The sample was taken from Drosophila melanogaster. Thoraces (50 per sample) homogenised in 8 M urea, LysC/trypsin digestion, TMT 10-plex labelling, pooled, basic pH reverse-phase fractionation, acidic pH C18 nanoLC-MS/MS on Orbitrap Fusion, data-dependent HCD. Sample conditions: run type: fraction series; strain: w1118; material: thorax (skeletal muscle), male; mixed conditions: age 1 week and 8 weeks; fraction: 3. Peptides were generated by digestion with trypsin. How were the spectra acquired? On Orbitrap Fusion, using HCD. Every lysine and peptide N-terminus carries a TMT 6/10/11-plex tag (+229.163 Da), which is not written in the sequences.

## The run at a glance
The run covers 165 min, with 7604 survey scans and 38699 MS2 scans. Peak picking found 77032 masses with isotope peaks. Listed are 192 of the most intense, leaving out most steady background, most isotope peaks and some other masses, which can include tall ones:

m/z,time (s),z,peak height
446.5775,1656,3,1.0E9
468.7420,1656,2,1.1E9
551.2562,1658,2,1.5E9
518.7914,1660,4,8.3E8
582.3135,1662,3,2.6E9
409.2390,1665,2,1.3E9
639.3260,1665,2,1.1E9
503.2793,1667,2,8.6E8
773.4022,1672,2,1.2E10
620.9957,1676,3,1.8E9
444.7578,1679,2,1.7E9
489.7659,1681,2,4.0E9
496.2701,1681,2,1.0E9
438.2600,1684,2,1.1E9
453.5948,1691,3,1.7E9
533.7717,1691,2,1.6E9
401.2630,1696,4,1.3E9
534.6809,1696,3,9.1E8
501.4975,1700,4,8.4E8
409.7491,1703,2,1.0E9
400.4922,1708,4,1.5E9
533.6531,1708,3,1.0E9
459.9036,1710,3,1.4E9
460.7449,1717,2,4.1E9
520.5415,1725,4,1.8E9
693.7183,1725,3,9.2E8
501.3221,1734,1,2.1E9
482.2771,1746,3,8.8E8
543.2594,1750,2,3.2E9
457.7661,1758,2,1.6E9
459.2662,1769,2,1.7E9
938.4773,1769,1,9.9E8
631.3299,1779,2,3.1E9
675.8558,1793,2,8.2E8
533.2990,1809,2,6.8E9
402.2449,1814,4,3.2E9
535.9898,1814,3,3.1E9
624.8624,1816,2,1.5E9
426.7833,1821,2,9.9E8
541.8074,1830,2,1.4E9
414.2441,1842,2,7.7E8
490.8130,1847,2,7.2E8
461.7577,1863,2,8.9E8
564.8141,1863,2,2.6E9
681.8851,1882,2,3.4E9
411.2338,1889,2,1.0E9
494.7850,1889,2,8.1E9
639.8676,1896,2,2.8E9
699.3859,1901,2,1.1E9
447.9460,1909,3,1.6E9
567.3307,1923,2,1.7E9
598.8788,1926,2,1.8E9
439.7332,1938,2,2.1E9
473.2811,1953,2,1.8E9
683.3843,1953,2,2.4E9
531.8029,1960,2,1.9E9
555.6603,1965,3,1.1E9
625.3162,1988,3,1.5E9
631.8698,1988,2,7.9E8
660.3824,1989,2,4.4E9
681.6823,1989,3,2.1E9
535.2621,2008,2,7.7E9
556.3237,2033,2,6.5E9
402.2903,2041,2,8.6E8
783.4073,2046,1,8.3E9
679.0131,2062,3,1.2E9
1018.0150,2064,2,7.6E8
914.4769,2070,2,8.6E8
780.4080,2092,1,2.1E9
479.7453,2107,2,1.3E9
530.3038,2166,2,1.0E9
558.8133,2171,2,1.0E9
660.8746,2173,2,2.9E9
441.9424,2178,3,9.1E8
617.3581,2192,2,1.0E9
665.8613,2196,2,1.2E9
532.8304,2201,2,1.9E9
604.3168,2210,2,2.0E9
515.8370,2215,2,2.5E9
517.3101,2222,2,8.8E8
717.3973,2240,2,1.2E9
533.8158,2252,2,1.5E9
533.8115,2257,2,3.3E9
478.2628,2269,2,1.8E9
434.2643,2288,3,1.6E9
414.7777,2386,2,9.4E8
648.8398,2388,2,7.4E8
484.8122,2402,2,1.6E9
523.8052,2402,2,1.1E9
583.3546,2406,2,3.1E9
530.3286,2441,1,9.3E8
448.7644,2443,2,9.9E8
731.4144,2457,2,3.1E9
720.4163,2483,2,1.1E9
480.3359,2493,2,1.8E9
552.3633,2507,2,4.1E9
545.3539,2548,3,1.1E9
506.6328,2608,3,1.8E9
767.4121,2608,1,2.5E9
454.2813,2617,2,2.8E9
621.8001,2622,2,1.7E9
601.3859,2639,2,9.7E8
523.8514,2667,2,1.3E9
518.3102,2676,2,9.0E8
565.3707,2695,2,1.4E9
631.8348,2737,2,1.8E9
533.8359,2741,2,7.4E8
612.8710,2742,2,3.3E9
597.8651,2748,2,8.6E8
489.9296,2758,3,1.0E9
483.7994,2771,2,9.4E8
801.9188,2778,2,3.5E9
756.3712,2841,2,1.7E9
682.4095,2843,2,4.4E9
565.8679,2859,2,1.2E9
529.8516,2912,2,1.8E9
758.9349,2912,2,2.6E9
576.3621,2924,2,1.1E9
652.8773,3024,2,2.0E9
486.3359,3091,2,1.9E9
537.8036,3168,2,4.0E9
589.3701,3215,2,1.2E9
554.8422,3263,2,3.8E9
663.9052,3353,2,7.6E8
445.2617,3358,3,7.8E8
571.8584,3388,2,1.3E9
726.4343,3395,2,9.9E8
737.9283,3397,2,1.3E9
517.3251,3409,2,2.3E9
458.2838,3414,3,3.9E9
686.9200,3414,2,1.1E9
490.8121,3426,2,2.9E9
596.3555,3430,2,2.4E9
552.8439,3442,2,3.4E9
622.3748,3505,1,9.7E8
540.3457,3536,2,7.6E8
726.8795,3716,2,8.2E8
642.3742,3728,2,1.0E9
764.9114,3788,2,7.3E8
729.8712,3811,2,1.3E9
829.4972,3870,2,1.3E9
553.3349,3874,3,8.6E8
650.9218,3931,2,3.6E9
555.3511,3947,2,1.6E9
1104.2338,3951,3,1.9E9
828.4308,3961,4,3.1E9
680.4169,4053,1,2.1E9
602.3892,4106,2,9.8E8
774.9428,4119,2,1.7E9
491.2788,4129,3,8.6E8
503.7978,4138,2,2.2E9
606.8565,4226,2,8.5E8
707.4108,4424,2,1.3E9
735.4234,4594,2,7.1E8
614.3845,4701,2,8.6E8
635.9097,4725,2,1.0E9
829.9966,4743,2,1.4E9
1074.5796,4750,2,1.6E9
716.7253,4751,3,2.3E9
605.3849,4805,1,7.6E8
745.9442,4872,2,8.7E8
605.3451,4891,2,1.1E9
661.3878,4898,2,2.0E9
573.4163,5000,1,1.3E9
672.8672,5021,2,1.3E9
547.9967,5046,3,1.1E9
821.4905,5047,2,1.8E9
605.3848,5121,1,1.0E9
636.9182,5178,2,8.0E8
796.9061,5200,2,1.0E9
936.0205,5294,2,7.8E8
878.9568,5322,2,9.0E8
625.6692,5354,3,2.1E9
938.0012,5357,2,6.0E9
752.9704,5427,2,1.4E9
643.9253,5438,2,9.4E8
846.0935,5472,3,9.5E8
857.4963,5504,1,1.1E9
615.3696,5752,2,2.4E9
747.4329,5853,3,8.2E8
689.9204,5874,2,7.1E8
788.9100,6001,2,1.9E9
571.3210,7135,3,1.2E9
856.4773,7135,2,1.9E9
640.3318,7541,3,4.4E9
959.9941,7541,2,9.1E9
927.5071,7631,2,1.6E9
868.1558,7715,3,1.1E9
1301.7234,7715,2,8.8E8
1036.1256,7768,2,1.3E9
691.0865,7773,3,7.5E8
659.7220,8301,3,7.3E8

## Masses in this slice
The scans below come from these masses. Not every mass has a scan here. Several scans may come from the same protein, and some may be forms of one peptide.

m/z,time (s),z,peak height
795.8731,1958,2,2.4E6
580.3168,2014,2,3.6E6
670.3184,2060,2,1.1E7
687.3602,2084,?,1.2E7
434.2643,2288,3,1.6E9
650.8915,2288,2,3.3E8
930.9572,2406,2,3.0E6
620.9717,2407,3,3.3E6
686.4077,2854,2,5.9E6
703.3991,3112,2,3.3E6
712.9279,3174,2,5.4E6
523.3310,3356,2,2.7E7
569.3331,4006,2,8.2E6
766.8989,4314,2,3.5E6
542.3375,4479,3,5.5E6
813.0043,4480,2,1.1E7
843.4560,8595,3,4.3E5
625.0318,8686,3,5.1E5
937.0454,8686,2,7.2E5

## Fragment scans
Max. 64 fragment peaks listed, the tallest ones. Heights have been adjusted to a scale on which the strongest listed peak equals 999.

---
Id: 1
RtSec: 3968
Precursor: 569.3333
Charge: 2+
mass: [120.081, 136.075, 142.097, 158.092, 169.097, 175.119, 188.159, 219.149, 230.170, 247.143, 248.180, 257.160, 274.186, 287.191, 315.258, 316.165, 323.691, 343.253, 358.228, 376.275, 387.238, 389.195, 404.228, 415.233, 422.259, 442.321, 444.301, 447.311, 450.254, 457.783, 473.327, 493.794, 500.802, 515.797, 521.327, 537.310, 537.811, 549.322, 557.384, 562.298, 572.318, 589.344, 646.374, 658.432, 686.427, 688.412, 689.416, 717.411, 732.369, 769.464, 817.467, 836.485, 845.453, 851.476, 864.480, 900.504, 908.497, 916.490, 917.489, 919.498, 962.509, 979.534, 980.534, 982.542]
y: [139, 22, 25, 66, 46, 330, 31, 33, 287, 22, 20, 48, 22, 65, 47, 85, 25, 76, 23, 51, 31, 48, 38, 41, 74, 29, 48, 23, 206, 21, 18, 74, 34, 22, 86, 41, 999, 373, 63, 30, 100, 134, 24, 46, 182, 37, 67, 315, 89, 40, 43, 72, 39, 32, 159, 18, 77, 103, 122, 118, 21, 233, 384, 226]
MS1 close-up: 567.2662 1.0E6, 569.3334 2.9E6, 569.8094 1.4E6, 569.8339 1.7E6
Marked peaks: 175.119 y1, 274.186 y2, 589.344 y5, 688.412 y6, 851.476 y7, 287.191 b1, 450.254 b2, 549.322 b3, 646.374 b4, 717.411 b5, 864.480 b6, 158.092 y1-NH3, 257.160 y2-NH3, 404.228 y3-NH3, 572.318 y5-NH3, 422.259 a2, 521.327 a3, 689.416 a5, 836.485 a6, 316.165 int. PAF, 415.233 int. VPAF, 120.081 Imm-F, 136.075 Imm-Y, 230.170 intact tag
Peptide call: GYVPAFVR
Reliability: 0.99
Protein: BcDNA.GH02431 (Dic1, Q9Y166)

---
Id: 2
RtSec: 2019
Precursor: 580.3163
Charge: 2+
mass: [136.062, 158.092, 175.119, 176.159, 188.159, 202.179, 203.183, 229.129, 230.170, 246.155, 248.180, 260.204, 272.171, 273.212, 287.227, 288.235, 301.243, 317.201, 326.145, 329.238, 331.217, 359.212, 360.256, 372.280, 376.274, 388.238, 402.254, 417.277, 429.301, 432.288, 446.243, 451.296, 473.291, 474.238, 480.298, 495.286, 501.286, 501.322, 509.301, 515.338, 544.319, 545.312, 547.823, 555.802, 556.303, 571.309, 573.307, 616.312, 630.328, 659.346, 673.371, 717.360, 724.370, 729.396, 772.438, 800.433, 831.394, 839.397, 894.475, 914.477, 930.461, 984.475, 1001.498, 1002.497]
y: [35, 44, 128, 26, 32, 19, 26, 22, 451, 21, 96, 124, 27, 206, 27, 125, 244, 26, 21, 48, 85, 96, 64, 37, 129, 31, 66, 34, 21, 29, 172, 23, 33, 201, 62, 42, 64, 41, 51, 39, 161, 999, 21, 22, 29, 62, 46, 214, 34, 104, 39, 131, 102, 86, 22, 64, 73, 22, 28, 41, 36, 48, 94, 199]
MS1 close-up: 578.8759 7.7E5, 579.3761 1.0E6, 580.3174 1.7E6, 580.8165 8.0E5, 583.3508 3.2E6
Marked peaks: 175.119 y1, 246.155 y2, 544.319 y5, 659.346 y6, 831.394 y8, 329.238 b1, 501.286 b3, 616.312 b4, 729.396 b5, 800.433 b6, 914.477 b7, 158.092 y1-NH3, 229.129 y2-NH3, 301.243 a1, 473.291 a3, 772.438 a6, 571.309 precursor-H2O^2+, 230.170 intact tag
Peptide call: VGDDLANAR
Reliability: 0.99
Protein: IP02686p (Q29QG5)

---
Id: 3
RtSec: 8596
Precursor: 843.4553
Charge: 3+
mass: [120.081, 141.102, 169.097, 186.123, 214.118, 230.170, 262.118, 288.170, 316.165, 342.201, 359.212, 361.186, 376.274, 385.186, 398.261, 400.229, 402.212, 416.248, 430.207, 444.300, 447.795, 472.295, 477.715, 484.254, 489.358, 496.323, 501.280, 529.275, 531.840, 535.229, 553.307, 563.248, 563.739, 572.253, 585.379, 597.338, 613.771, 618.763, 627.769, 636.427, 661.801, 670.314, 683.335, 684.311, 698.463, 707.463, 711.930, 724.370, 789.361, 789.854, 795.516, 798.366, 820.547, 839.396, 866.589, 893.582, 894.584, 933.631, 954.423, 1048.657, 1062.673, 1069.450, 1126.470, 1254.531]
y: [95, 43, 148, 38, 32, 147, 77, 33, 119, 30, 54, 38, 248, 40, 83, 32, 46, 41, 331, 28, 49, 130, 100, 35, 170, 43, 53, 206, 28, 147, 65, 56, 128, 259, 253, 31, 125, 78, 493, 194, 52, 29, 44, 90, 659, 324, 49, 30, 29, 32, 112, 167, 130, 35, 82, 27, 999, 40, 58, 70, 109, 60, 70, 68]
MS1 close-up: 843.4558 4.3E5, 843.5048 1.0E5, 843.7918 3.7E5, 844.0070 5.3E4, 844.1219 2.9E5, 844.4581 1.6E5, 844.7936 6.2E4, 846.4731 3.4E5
Marked peaks: 376.274 y1, 489.358 y2, 636.427 y3, 707.463 y4, 820.547 y5, 933.631 y6, 1048.657 y7, 416.248 b1, 553.307 b2, 724.370 b4, 839.396 b5, 954.423 b6, 477.715 b6^2+, 1069.450 b7, 535.229 b7^2+, 1126.470 b8, 563.739 b8^2+, 1254.531 b9, 627.769 b9^2+, 684.311 b10^2+, 798.366 b12^2+, 618.763 b9-H2O^2+, 789.361 b12-H2O^2+, 789.854 b12-NH3^2+, 342.201 int. LLD, 120.081 Imm-F, 230.170 intact tag
Peptide call: WHGNDDDGQLLDLIAFLK
Reliability: 0.99
Protein: Mitochondrial import inner membrane translocase subunit TIM50-C (ttm50, Q9W4V8)

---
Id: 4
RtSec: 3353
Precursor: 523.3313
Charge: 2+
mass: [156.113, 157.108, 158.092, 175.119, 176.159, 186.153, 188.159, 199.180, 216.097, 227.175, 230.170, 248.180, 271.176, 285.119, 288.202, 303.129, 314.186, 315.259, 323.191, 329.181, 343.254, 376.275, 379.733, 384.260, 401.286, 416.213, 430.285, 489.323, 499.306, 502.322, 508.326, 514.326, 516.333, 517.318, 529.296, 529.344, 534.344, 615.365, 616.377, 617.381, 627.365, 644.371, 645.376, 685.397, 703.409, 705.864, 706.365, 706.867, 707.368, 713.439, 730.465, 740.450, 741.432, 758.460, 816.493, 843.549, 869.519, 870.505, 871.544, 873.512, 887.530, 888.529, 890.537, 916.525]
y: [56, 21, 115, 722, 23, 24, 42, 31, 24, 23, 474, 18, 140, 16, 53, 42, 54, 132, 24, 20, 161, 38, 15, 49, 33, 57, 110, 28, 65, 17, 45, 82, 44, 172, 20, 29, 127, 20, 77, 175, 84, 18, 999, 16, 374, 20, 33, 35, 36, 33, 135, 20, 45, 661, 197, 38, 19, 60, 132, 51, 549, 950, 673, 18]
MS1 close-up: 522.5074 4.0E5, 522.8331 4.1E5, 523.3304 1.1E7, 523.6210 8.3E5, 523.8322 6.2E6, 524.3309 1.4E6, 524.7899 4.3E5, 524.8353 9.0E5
Marked peaks: 175.119 y1, 288.202 y2, 401.286 y3, 529.344 y4, 616.377 y5, 703.409 y6, 343.254 b1, 430.285 b2, 517.318 b3, 645.376 b4, 758.460 b5, 871.544 b6, 157.108 y1-H2O, 158.092 y1-NH3, 271.176 y2-NH3, 384.260 y3-NH3, 685.397 y6-H2O, 499.306 b3-H2O, 627.365 b4-H2O, 740.450 b5-H2O, 741.432 b5-NH3, 315.259 a1, 489.323 a3, 617.381 a4, 730.465 a5, 843.549 a6, 514.326 precursor-H2O^2+, 199.180 int. LL-CO, 216.097 int. SQ, 227.175 int. LL, 285.119 int. SSQ-H2O, 303.129 int. SSQ, 329.181 int. SQL, 416.213 int. SSQL, 230.170 intact tag
Peptide call: LSSQLLR
Reliability: 0.95
Protein: MIP31877p (CG43091-RA, F7VJS8)

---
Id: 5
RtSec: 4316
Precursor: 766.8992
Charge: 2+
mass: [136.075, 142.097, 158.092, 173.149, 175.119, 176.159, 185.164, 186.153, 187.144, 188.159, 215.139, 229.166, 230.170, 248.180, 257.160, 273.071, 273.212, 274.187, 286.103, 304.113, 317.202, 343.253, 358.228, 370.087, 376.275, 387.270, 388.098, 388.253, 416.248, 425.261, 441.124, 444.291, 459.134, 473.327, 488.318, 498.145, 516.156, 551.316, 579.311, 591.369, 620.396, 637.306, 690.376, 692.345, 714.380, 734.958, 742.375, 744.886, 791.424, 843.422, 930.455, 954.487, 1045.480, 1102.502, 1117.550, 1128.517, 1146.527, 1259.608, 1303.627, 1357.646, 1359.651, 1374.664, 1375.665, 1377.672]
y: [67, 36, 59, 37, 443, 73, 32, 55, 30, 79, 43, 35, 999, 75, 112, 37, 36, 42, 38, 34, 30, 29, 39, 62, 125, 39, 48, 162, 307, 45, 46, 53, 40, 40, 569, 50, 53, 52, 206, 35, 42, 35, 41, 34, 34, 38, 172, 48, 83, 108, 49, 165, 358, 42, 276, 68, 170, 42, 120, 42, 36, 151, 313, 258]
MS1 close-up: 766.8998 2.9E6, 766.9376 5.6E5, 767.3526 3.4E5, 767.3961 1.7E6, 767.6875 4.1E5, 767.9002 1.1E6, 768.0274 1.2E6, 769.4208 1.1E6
Marked peaks: 175.119 y1, 274.187 y2, 387.270 y3, 488.318 y4, 690.376 y6, 791.424 y7, 954.487 y8, 1117.550 y9, 416.248 b1, 579.311 b2, 742.375 b3, 843.422 b4, 930.455 b5, 1045.480 b6, 1146.527 b7, 1259.608 b8, 158.092 y1-NH3, 257.160 y2-NH3, 1128.517 b7-H2O, 388.253 a1, 551.316 a2, 714.380 a3, 187.144 int. TI-CO, 215.139 int. TI, 286.103 int. TSD-H2O, 304.113 int. TSD, 136.075 Imm-Y, 230.170 intact tag
Peptide call: WYYTSDTIVR
Reliability: 0.99
Protein: Ubiquitin carboxyl-terminal hydrolase 30 homolog (Usp30, Q9W462)

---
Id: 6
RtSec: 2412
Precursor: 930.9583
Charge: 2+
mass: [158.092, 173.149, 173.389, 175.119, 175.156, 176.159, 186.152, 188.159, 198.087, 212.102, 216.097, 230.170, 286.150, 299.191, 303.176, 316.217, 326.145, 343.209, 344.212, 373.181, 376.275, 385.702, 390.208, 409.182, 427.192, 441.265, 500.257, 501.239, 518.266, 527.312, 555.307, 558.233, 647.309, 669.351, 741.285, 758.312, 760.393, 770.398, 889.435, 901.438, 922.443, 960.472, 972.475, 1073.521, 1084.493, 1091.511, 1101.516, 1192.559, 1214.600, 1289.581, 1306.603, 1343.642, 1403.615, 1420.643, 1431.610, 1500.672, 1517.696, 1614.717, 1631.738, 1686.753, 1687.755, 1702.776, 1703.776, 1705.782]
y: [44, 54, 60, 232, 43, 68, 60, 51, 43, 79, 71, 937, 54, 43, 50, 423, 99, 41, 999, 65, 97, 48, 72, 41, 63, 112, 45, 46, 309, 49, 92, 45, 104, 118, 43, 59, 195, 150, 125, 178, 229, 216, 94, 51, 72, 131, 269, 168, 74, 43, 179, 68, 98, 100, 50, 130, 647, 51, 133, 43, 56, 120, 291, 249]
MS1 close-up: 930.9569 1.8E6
Marked peaks: 175.119 y1, 303.176 y2, 390.208 y3, 518.266 y4, 647.309 y5, 760.393 y6, 889.435 y7, 960.472 y8, 1091.511 y9, 1192.559 y10, 1306.603 y11, 1420.643 y12, 1517.696 y13, 344.212 b1, 441.265 b2, 555.307 b3, 669.351 b4, 770.398 b5, 901.438 b6, 972.475 b7, 1101.516 b8, 1214.600 b9, 1343.642 b10, 158.092 y1-NH3, 286.150 y2-NH3, 373.181 y3-NH3, 500.257 y4-H2O, 501.239 y4-NH3, 1289.581 y11-NH3, 1403.615 y12-NH3, 1500.672 y13-NH3, 1084.493 b8-NH3, 316.217 a1, 527.312 a3, 1073.521 a8, 922.443 precursor-NH3^2+, 198.087 int. NT-H2O, 212.102 int. PN, 216.097 int. NT, 326.145 int. PNN, 427.192 int. PNNT, 558.233 int. PNNTM, 230.170 intact tag
Peptide call: NPNNTMAEIEQSQR
Reliability: 0.99
Protein: Uncharacterized protein, isoform F (EG:BACH48C10.5, X2JI50)

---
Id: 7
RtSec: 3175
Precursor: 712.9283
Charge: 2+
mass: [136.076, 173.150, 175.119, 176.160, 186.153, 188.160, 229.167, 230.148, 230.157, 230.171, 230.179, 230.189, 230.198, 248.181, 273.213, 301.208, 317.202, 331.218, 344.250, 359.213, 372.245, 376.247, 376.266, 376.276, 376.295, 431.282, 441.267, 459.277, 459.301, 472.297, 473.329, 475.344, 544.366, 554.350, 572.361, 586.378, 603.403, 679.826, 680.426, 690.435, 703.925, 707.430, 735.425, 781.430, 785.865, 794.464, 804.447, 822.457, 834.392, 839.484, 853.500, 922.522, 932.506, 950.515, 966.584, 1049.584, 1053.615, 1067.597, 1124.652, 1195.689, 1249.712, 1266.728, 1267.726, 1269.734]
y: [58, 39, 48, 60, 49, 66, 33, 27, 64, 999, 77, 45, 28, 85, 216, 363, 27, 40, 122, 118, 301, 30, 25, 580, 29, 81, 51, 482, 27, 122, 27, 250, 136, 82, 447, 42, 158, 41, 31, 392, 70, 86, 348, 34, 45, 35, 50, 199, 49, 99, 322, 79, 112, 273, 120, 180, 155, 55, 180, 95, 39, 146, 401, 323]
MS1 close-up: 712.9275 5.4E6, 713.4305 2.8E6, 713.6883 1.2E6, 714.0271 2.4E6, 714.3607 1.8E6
Marked peaks: 376.276 y1, 475.344 y2, 603.403 y3, 690.435 y4, 853.500 y5, 966.584 y6, 1053.615 y7, 1124.652 y8, 301.208 b1, 372.245 b2, 459.277 b3, 572.361 b4, 735.425 b5, 822.457 b6, 950.515 b7, 1049.584 b8, 586.378 y3-NH3, 441.267 b3-H2O, 554.350 b4-H2O, 804.447 b6-H2O, 932.506 b7-H2O, 273.213 a1, 344.250 a2, 431.282 a3, 544.366 a4, 707.430 a5, 794.464 a6, 922.522 a7, 703.925 precursor-H2O^2+, 136.076 Imm-Y, 230.171 intact tag
Peptide call: AASLYSQVK
Reliability: 0.99
Protein: MIP14196p (nrm-RA, D2NUE2)

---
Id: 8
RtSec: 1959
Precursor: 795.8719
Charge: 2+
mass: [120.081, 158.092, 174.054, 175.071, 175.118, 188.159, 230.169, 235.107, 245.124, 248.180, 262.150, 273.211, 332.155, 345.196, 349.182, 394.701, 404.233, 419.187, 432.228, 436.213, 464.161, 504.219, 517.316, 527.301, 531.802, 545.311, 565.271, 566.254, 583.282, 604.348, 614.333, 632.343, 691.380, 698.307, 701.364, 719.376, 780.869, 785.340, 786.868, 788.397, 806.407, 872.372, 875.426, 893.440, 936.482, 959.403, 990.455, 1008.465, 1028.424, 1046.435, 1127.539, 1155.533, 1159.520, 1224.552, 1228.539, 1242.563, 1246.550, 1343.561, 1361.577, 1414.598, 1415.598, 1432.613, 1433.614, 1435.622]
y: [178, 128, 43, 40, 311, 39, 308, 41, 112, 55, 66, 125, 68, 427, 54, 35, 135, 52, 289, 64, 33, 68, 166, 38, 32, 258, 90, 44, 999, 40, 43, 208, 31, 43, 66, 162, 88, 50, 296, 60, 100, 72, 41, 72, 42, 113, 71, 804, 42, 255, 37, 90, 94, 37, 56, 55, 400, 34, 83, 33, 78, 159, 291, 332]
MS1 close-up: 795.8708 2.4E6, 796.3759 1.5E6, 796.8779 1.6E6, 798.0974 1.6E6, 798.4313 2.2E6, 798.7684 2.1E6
Marked peaks: 175.118 y1, 262.150 y2, 349.182 y3, 436.213 y4, 583.282 y5, 698.307 y6, 785.340 y7, 872.372 y8, 959.403 y9, 1046.435 y10, 1159.520 y11, 1246.550 y12, 345.196 b1, 432.228 b2, 545.311 b3, 632.343 b4, 719.376 b5, 806.407 b6, 893.440 b7, 1008.465 b8, 1155.533 b9, 1242.563 b10, 158.092 y1-NH3, 245.124 y2-NH3, 332.155 y3-NH3, 419.187 y4-NH3, 565.271 y5-H2O, 566.254 y5-NH3, 1028.424 y10-H2O, 1228.539 y12-H2O, 527.301 b3-H2O, 614.333 b4-H2O, 701.364 b5-H2O, 788.397 b6-H2O, 875.426 b7-H2O, 990.455 b8-H2O, 1224.552 b10-H2O, 404.233 a2, 517.316 a3, 604.348 a4, 691.380 a5, 1127.539 a9, 786.868 precursor-H2O^2+, 175.071 int. SS, 235.107 int. FS, 120.081 Imm-F, 230.169 intact tag
Peptide call: DSLSSSSDFSSSR
Reliability: 0.99
Protein: Uncharacterized protein, isoform F (EG:BACH48C10.5, X2JI50)

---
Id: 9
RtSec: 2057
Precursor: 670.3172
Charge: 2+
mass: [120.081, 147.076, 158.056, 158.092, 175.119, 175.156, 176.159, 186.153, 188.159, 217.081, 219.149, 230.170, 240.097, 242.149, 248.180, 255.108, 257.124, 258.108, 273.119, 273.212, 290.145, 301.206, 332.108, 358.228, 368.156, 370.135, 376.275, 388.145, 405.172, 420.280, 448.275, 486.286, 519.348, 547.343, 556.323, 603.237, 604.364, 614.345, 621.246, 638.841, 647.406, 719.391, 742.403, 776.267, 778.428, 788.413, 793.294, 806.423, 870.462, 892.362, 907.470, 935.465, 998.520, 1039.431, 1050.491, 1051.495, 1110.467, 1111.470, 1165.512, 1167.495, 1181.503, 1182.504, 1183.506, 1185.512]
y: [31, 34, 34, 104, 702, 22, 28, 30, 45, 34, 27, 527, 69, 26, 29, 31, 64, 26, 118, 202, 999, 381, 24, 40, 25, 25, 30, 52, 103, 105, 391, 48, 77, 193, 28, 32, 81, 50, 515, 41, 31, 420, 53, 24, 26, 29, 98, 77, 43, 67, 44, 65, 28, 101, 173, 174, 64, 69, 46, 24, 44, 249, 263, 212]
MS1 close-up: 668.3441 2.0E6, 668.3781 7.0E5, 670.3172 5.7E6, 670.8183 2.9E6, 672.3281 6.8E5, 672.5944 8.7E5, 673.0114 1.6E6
Marked peaks: 175.119 y1, 290.145 y2, 405.172 y3, 621.246 y5, 793.294 y7, 892.362 y8, 1039.431 y9, 301.206 b1, 448.275 b2, 547.343 b3, 604.364 b4, 719.391 b5, 806.423 b6, 935.465 b7, 1050.491 b8, 1165.512 b9, 158.092 y1-NH3, 273.119 y2-NH3, 388.145 y3-NH3, 603.237 y5-H2O, 776.267 y7-NH3, 788.413 b6-H2O, 273.212 a1, 420.280 a2, 519.348 a3, 778.428 a6, 907.470 a7, 217.081 int. SE, 332.108 int. DSE, 120.081 Imm-F, 230.170 intact tag, 1051.495 b8 13C
Peptide call: AFVGDSEDDR
Reliability: 0.99
Protein: Phosrestin-1 (Arr2, P19107)

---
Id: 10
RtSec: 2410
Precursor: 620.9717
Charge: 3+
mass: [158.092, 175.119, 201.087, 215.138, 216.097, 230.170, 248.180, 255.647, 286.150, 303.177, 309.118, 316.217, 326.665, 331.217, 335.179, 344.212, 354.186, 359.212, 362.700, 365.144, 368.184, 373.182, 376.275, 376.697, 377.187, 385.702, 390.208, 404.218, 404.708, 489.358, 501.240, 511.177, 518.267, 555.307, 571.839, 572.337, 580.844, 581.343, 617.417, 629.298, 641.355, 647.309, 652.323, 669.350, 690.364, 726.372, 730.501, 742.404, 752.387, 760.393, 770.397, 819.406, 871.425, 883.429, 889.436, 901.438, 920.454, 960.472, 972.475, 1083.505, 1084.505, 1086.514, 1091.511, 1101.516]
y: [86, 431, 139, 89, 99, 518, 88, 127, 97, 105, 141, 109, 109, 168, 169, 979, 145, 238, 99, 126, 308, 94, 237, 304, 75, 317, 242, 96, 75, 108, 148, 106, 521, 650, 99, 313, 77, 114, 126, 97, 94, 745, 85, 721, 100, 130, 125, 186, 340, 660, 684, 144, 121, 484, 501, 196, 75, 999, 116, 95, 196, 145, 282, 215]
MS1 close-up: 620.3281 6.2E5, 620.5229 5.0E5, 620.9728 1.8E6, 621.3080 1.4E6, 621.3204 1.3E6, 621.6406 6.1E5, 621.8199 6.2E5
The same neutral mass as scan 6, in a different charge state and at about the same time. The peaks in common include that scan's y2, y3, y4, y5, y6, y7, y8 and y9.
Marked peaks: 175.119 y1, 303.177 y2, 390.208 y3, 518.267 y4, 647.309 y5, 760.393 y6, 889.436 y7, 960.472 y8, 1091.511 y9, 344.212 b1, 555.307 b3, 669.350 b4, 770.397 b5, 901.438 b6, 972.475 b7, 1101.516 b8, 158.092 y1-NH3, 286.150 y2-NH3, 373.182 y3-NH3, 501.240 y4-NH3, 629.298 y5-H2O, 871.425 y7-H2O, 652.323 b4-NH3, 752.387 b5-H2O, 883.429 b6-H2O, 1083.505 b8-H2O, 316.217 a1, 641.355 a4, 742.404 a5, 201.087 int. AE, 216.097 int. NT, 230.170 intact tag
Peptide call: NPNNTMAEIEQSQR
Reliability: 0.99
Protein: Uncharacterized protein, isoform F (EG:BACH48C10.5, X2JI50)

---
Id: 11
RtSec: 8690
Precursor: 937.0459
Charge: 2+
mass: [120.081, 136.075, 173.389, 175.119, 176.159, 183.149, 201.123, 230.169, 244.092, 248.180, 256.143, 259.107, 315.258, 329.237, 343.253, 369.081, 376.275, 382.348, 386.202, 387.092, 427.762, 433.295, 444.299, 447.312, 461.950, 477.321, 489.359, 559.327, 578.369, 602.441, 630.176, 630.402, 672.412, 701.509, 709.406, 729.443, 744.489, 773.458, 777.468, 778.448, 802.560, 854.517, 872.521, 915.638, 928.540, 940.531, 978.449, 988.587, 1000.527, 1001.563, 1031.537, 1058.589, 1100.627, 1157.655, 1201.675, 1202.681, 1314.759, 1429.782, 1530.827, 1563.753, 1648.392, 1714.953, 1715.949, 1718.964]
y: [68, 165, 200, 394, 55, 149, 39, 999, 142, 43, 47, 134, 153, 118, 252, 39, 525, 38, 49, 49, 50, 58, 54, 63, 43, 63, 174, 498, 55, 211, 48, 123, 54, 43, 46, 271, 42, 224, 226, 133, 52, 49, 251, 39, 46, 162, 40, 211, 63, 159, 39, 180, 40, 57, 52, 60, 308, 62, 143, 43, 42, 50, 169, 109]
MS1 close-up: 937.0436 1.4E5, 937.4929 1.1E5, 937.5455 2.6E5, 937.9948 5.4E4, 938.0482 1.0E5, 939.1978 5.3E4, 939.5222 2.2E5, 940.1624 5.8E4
Marked peaks: 175.119 y1, 1100.627 y10, 1201.675 y11, 1314.759 y12, 1429.782 y13, 1530.827 y14, 343.253 b1, 444.299 b2, 559.327 b3, 672.412 b4, 773.458 b5, 872.521 b6, 1001.563 b7, 1058.589 b8, 1157.655 b9, 386.202 y3-NH3, 854.517 b6-H2O, 315.258 a1, 230.169 intact tag, 1202.681 y11 13C
Peptide call: LTDLTVEGVISLLDR
Reliability: 0.99
Protein: Ankyrin repeat-rich membrane spanning, isoform P (Arms, Q9W2I0)

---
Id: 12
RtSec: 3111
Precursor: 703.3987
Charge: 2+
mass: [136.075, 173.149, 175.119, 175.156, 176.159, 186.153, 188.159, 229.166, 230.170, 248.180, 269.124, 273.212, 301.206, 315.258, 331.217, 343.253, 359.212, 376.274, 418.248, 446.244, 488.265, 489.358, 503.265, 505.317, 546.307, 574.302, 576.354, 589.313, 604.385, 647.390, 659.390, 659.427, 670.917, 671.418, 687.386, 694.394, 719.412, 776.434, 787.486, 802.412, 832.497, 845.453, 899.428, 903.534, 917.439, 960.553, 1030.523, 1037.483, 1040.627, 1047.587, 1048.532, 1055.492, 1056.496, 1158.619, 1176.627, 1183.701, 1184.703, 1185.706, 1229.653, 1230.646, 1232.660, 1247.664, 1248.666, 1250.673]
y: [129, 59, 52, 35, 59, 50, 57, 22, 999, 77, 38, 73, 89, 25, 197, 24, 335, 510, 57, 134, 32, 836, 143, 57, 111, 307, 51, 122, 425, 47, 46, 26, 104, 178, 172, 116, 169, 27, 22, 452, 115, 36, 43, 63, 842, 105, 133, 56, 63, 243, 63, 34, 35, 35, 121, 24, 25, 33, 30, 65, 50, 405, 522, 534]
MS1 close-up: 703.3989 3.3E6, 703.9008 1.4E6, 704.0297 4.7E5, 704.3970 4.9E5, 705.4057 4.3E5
Marked peaks: 376.274 y1, 489.358 y2, 604.385 y3, 719.412 y4, 832.497 y5, 903.534 y6, 960.553 y7, 1047.587 y8, 359.212 b1, 446.244 b2, 503.265 b3, 574.302 b4, 687.386 b5, 802.412 b6, 917.439 b7, 1030.523 b8, 899.428 b7-H2O, 331.217 a1, 418.248 a2, 546.307 a4, 659.390 a5, 694.394 precursor-H2O^2+, 230.170 intact tag
Peptide call: ESGALDDLK
Reliability: 0.99
Protein: MIP14196p (nrm-RA, D2NUE2)

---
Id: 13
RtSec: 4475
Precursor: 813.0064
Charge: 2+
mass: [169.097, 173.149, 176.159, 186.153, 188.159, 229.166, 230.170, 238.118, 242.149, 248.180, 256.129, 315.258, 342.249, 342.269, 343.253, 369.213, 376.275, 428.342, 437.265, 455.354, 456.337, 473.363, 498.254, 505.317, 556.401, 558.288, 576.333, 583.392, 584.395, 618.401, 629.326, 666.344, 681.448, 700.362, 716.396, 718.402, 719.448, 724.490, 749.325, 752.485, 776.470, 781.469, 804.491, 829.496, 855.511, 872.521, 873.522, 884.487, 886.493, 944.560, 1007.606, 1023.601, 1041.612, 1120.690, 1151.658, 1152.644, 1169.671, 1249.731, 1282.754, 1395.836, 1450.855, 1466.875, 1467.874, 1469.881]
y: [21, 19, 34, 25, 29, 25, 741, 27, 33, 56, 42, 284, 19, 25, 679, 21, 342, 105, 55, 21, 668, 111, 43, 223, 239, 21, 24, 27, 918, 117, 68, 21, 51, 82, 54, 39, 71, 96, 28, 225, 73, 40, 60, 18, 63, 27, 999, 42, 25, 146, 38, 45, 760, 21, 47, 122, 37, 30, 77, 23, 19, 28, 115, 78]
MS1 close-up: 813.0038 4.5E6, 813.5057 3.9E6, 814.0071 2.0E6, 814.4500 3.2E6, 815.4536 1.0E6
Marked peaks: 376.275 y1, 505.317 y2, 618.401 y3, 719.448 y4, 776.470 y5, 873.522 y6, 437.265 y6^2+, 944.560 y7, 1041.612 y8, 1169.671 y9, 1282.754 y10, 343.253 b1, 456.337 b2, 584.395 b3, 681.448 b4, 752.485 b5, 1007.606 b8, 1120.690 b9, 1249.731 b10, 855.511 y6-H2O, 1023.601 y8-H2O, 1151.658 y9-H2O, 1152.644 y9-NH3, 576.333 y9-H2O^2+, 315.258 a1, 428.342 a2, 556.401 a3, 724.490 a5, 804.491 precursor-NH3^2+, 169.097 int. PA, 238.118 int. PGT-H2O, 242.149 int. LQ, 256.129 int. PGT, 369.213 int. PGTI, 498.254 int. PGTIE, 230.170 intact tag
Peptide call: LLQPAPGTIEK
Reliability: 0.99
Protein: Phosrestin-1 (Arr2, P19107)

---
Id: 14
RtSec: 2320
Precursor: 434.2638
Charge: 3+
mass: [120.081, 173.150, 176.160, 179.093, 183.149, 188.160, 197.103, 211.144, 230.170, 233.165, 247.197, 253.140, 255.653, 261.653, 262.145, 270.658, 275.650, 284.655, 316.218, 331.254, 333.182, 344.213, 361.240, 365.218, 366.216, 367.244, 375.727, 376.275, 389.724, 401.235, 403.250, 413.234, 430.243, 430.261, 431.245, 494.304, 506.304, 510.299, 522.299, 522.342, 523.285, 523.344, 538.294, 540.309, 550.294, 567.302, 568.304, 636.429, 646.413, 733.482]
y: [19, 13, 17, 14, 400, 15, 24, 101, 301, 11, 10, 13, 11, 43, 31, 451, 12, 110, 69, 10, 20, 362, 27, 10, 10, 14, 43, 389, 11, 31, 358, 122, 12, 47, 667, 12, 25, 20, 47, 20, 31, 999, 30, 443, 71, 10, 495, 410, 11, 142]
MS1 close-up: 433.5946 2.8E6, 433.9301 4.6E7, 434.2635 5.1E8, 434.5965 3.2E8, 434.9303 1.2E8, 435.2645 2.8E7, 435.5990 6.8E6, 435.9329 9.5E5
Marked peaks: 376.275 y1, 523.344 y2, 636.429 y3, 733.482 y4, 367.244 y4^2+, 344.213 b1, 431.245 b2, 568.304 b3, 284.655 b3^2+, 333.182 b4^2+, 389.724 b5^2+, 413.234 b2-H2O, 550.294 b3-H2O, 275.650 b3-H2O^2+, 316.218 a1, 403.250 a2, 540.309 a3, 183.149 int. PL-CO, 211.144 int. PL, 120.081 Imm-F, 230.170 intact tag
Peptide call: NSHPLFK
Reliability: 0.99
Protein: Cytochrome b (mt:Cyt-b, P18935)

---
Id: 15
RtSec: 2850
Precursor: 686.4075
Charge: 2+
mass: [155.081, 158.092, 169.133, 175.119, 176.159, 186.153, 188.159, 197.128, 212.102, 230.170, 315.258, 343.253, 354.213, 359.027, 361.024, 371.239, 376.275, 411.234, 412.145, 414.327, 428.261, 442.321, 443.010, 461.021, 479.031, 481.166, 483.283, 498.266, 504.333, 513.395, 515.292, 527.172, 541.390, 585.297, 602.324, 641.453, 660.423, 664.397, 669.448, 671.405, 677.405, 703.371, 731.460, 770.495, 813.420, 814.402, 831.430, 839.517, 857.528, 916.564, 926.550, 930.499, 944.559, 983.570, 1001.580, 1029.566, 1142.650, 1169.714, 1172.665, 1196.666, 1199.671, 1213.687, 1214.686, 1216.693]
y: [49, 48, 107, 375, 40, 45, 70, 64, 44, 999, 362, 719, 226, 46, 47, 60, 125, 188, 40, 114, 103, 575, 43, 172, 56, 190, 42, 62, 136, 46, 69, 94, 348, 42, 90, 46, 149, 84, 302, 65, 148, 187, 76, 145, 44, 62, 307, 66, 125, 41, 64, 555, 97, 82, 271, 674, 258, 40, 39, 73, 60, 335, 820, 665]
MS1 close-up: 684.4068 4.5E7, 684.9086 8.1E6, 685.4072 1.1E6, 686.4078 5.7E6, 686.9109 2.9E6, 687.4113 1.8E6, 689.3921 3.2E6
Marked peaks: 175.119 y1, 371.239 y3, 428.261 y4, 515.292 y5, 602.324 y6, 703.371 y7, 831.430 y8, 930.499 y9, 1029.566 y10, 343.253 b1, 442.321 b2, 541.390 b3, 669.448 b4, 770.495 b5, 857.528 b6, 944.559 b7, 1001.580 b8, 158.092 y1-NH3, 354.213 y3-NH3, 411.234 y4-NH3, 498.266 y5-NH3, 585.297 y6-NH3, 813.420 y8-H2O, 814.402 y8-NH3, 839.517 b6-H2O, 926.550 b7-H2O, 983.570 b8-H2O, 315.258 a1, 414.327 a2, 513.395 a3, 641.453 a4, 916.564 a7, 677.405 precursor-H2O^2+, 155.081 int. GP, 169.133 int. PV-CO, 197.128 int. PV, 230.170 intact tag
Peptide call: LVVQTSSGPVR
Reliability: 0.99
Protein: Acetylcholinesterase (Ace, P07140)

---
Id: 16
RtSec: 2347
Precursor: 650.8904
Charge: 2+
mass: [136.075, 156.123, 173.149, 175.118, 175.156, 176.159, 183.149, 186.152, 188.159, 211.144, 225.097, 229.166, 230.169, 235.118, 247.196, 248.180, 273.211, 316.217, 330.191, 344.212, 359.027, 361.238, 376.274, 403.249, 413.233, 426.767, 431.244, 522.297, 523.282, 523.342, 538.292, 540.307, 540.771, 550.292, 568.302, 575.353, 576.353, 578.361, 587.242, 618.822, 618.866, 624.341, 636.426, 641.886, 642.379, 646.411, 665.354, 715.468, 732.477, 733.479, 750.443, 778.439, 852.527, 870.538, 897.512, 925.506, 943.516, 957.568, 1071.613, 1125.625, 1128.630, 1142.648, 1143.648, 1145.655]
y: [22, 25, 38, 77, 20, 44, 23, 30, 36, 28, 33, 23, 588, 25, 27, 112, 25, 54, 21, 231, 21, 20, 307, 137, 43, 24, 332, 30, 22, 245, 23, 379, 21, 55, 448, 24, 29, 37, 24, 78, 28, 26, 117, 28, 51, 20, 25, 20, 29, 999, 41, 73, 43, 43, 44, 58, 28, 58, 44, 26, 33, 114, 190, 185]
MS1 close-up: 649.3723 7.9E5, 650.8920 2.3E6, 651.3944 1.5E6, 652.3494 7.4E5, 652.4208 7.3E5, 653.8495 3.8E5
Same neutral mass as scan 14, at another charge and at about the same time. The peaks in common include scan 14's b1, b2, b3, y1, y2, y3 and y4.
Marked peaks: 376.274 y1, 523.342 y2, 636.426 y3, 733.479 y4, 870.538 y5, 957.568 y6, 344.212 b1, 431.244 b2, 568.302 b3, 665.354 b4, 778.439 b5, 925.506 b6, 715.468 y4-H2O, 413.233 b2-H2O, 550.292 b3-H2O, 316.217 a1, 403.249 a2, 540.307 a3, 750.443 a5, 897.512 a6, 641.886 precursor-H2O^2+, 642.379 precursor-NH3^2+, 183.149 int. PL-CO, 211.144 int. PL, 225.097 int. SH, 235.118 int. HP, 230.169 intact tag
Peptide call: NSHPLFK
Reliability: 0.99
Protein: Cytochrome b (mt:Cyt-b, P18935)

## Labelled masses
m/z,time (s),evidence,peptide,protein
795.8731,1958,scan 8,DSLSSSSDFSSSR,EG:BACH48C10.5
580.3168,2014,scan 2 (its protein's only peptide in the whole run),VGDDLANAR,IP02686p (Q29QG5) (rests on one peptide)
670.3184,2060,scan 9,AFVGDSEDDR,Arr2
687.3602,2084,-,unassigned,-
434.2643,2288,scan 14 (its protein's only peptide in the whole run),NSHPLFK,mt:Cyt-b (rests on one peptide)
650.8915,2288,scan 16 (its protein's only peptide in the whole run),NSHPLFK,mt:Cyt-b (rests on one peptide)
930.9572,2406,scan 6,NPNNTMAEIEQSQR,EG:BACH48C10.5
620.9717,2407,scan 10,NPNNTMAEIEQSQR,EG:BACH48C10.5
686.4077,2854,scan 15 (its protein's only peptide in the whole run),LVVQTSSGPVR,Ace (rests on one peptide)
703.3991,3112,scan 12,ESGALDDLK,nrm-RA
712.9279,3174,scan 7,AASLYSQVK,nrm-RA
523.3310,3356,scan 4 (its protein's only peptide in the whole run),LSSQLLR,MIP31877p (F7VJS8) (rests on one peptide)
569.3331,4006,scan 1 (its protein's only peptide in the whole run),GYVPAFVR,Dic1 (rests on one peptide)
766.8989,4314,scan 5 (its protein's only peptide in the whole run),WYYTSDTIVR,Usp30 (rests on one peptide)
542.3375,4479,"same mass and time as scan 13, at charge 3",LLQPAPGTIEK,Arr2
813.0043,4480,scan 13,LLQPAPGTIEK,Arr2
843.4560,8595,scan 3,WHGNDDDGQLLDLIAFLK,ttm50
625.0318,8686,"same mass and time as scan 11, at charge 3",LTDLTVEGVISLLDR,Arms
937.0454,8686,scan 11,LTDLTVEGVISLLDR,Arms

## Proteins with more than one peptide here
- Scans 6, 8 and 10: 2 peptides of Uncharacterized protein, isoform F (EG:BACH48C10.5, X2JI50). These scans cover residues 174-186 and 881-894 of its 1239 residues.
- Scans 7 and 12: 2 peptides of MIP14196p (nrm-RA, D2NUE2). These scans cover residues 1077-1085 and 1089-1097 of its 1097 residues.
- Scans 9 and 13: 2 peptides of Phosrestin-1 (Arr2, P19107). These scans cover residues 146-155 and 345-355 of its 401 residues.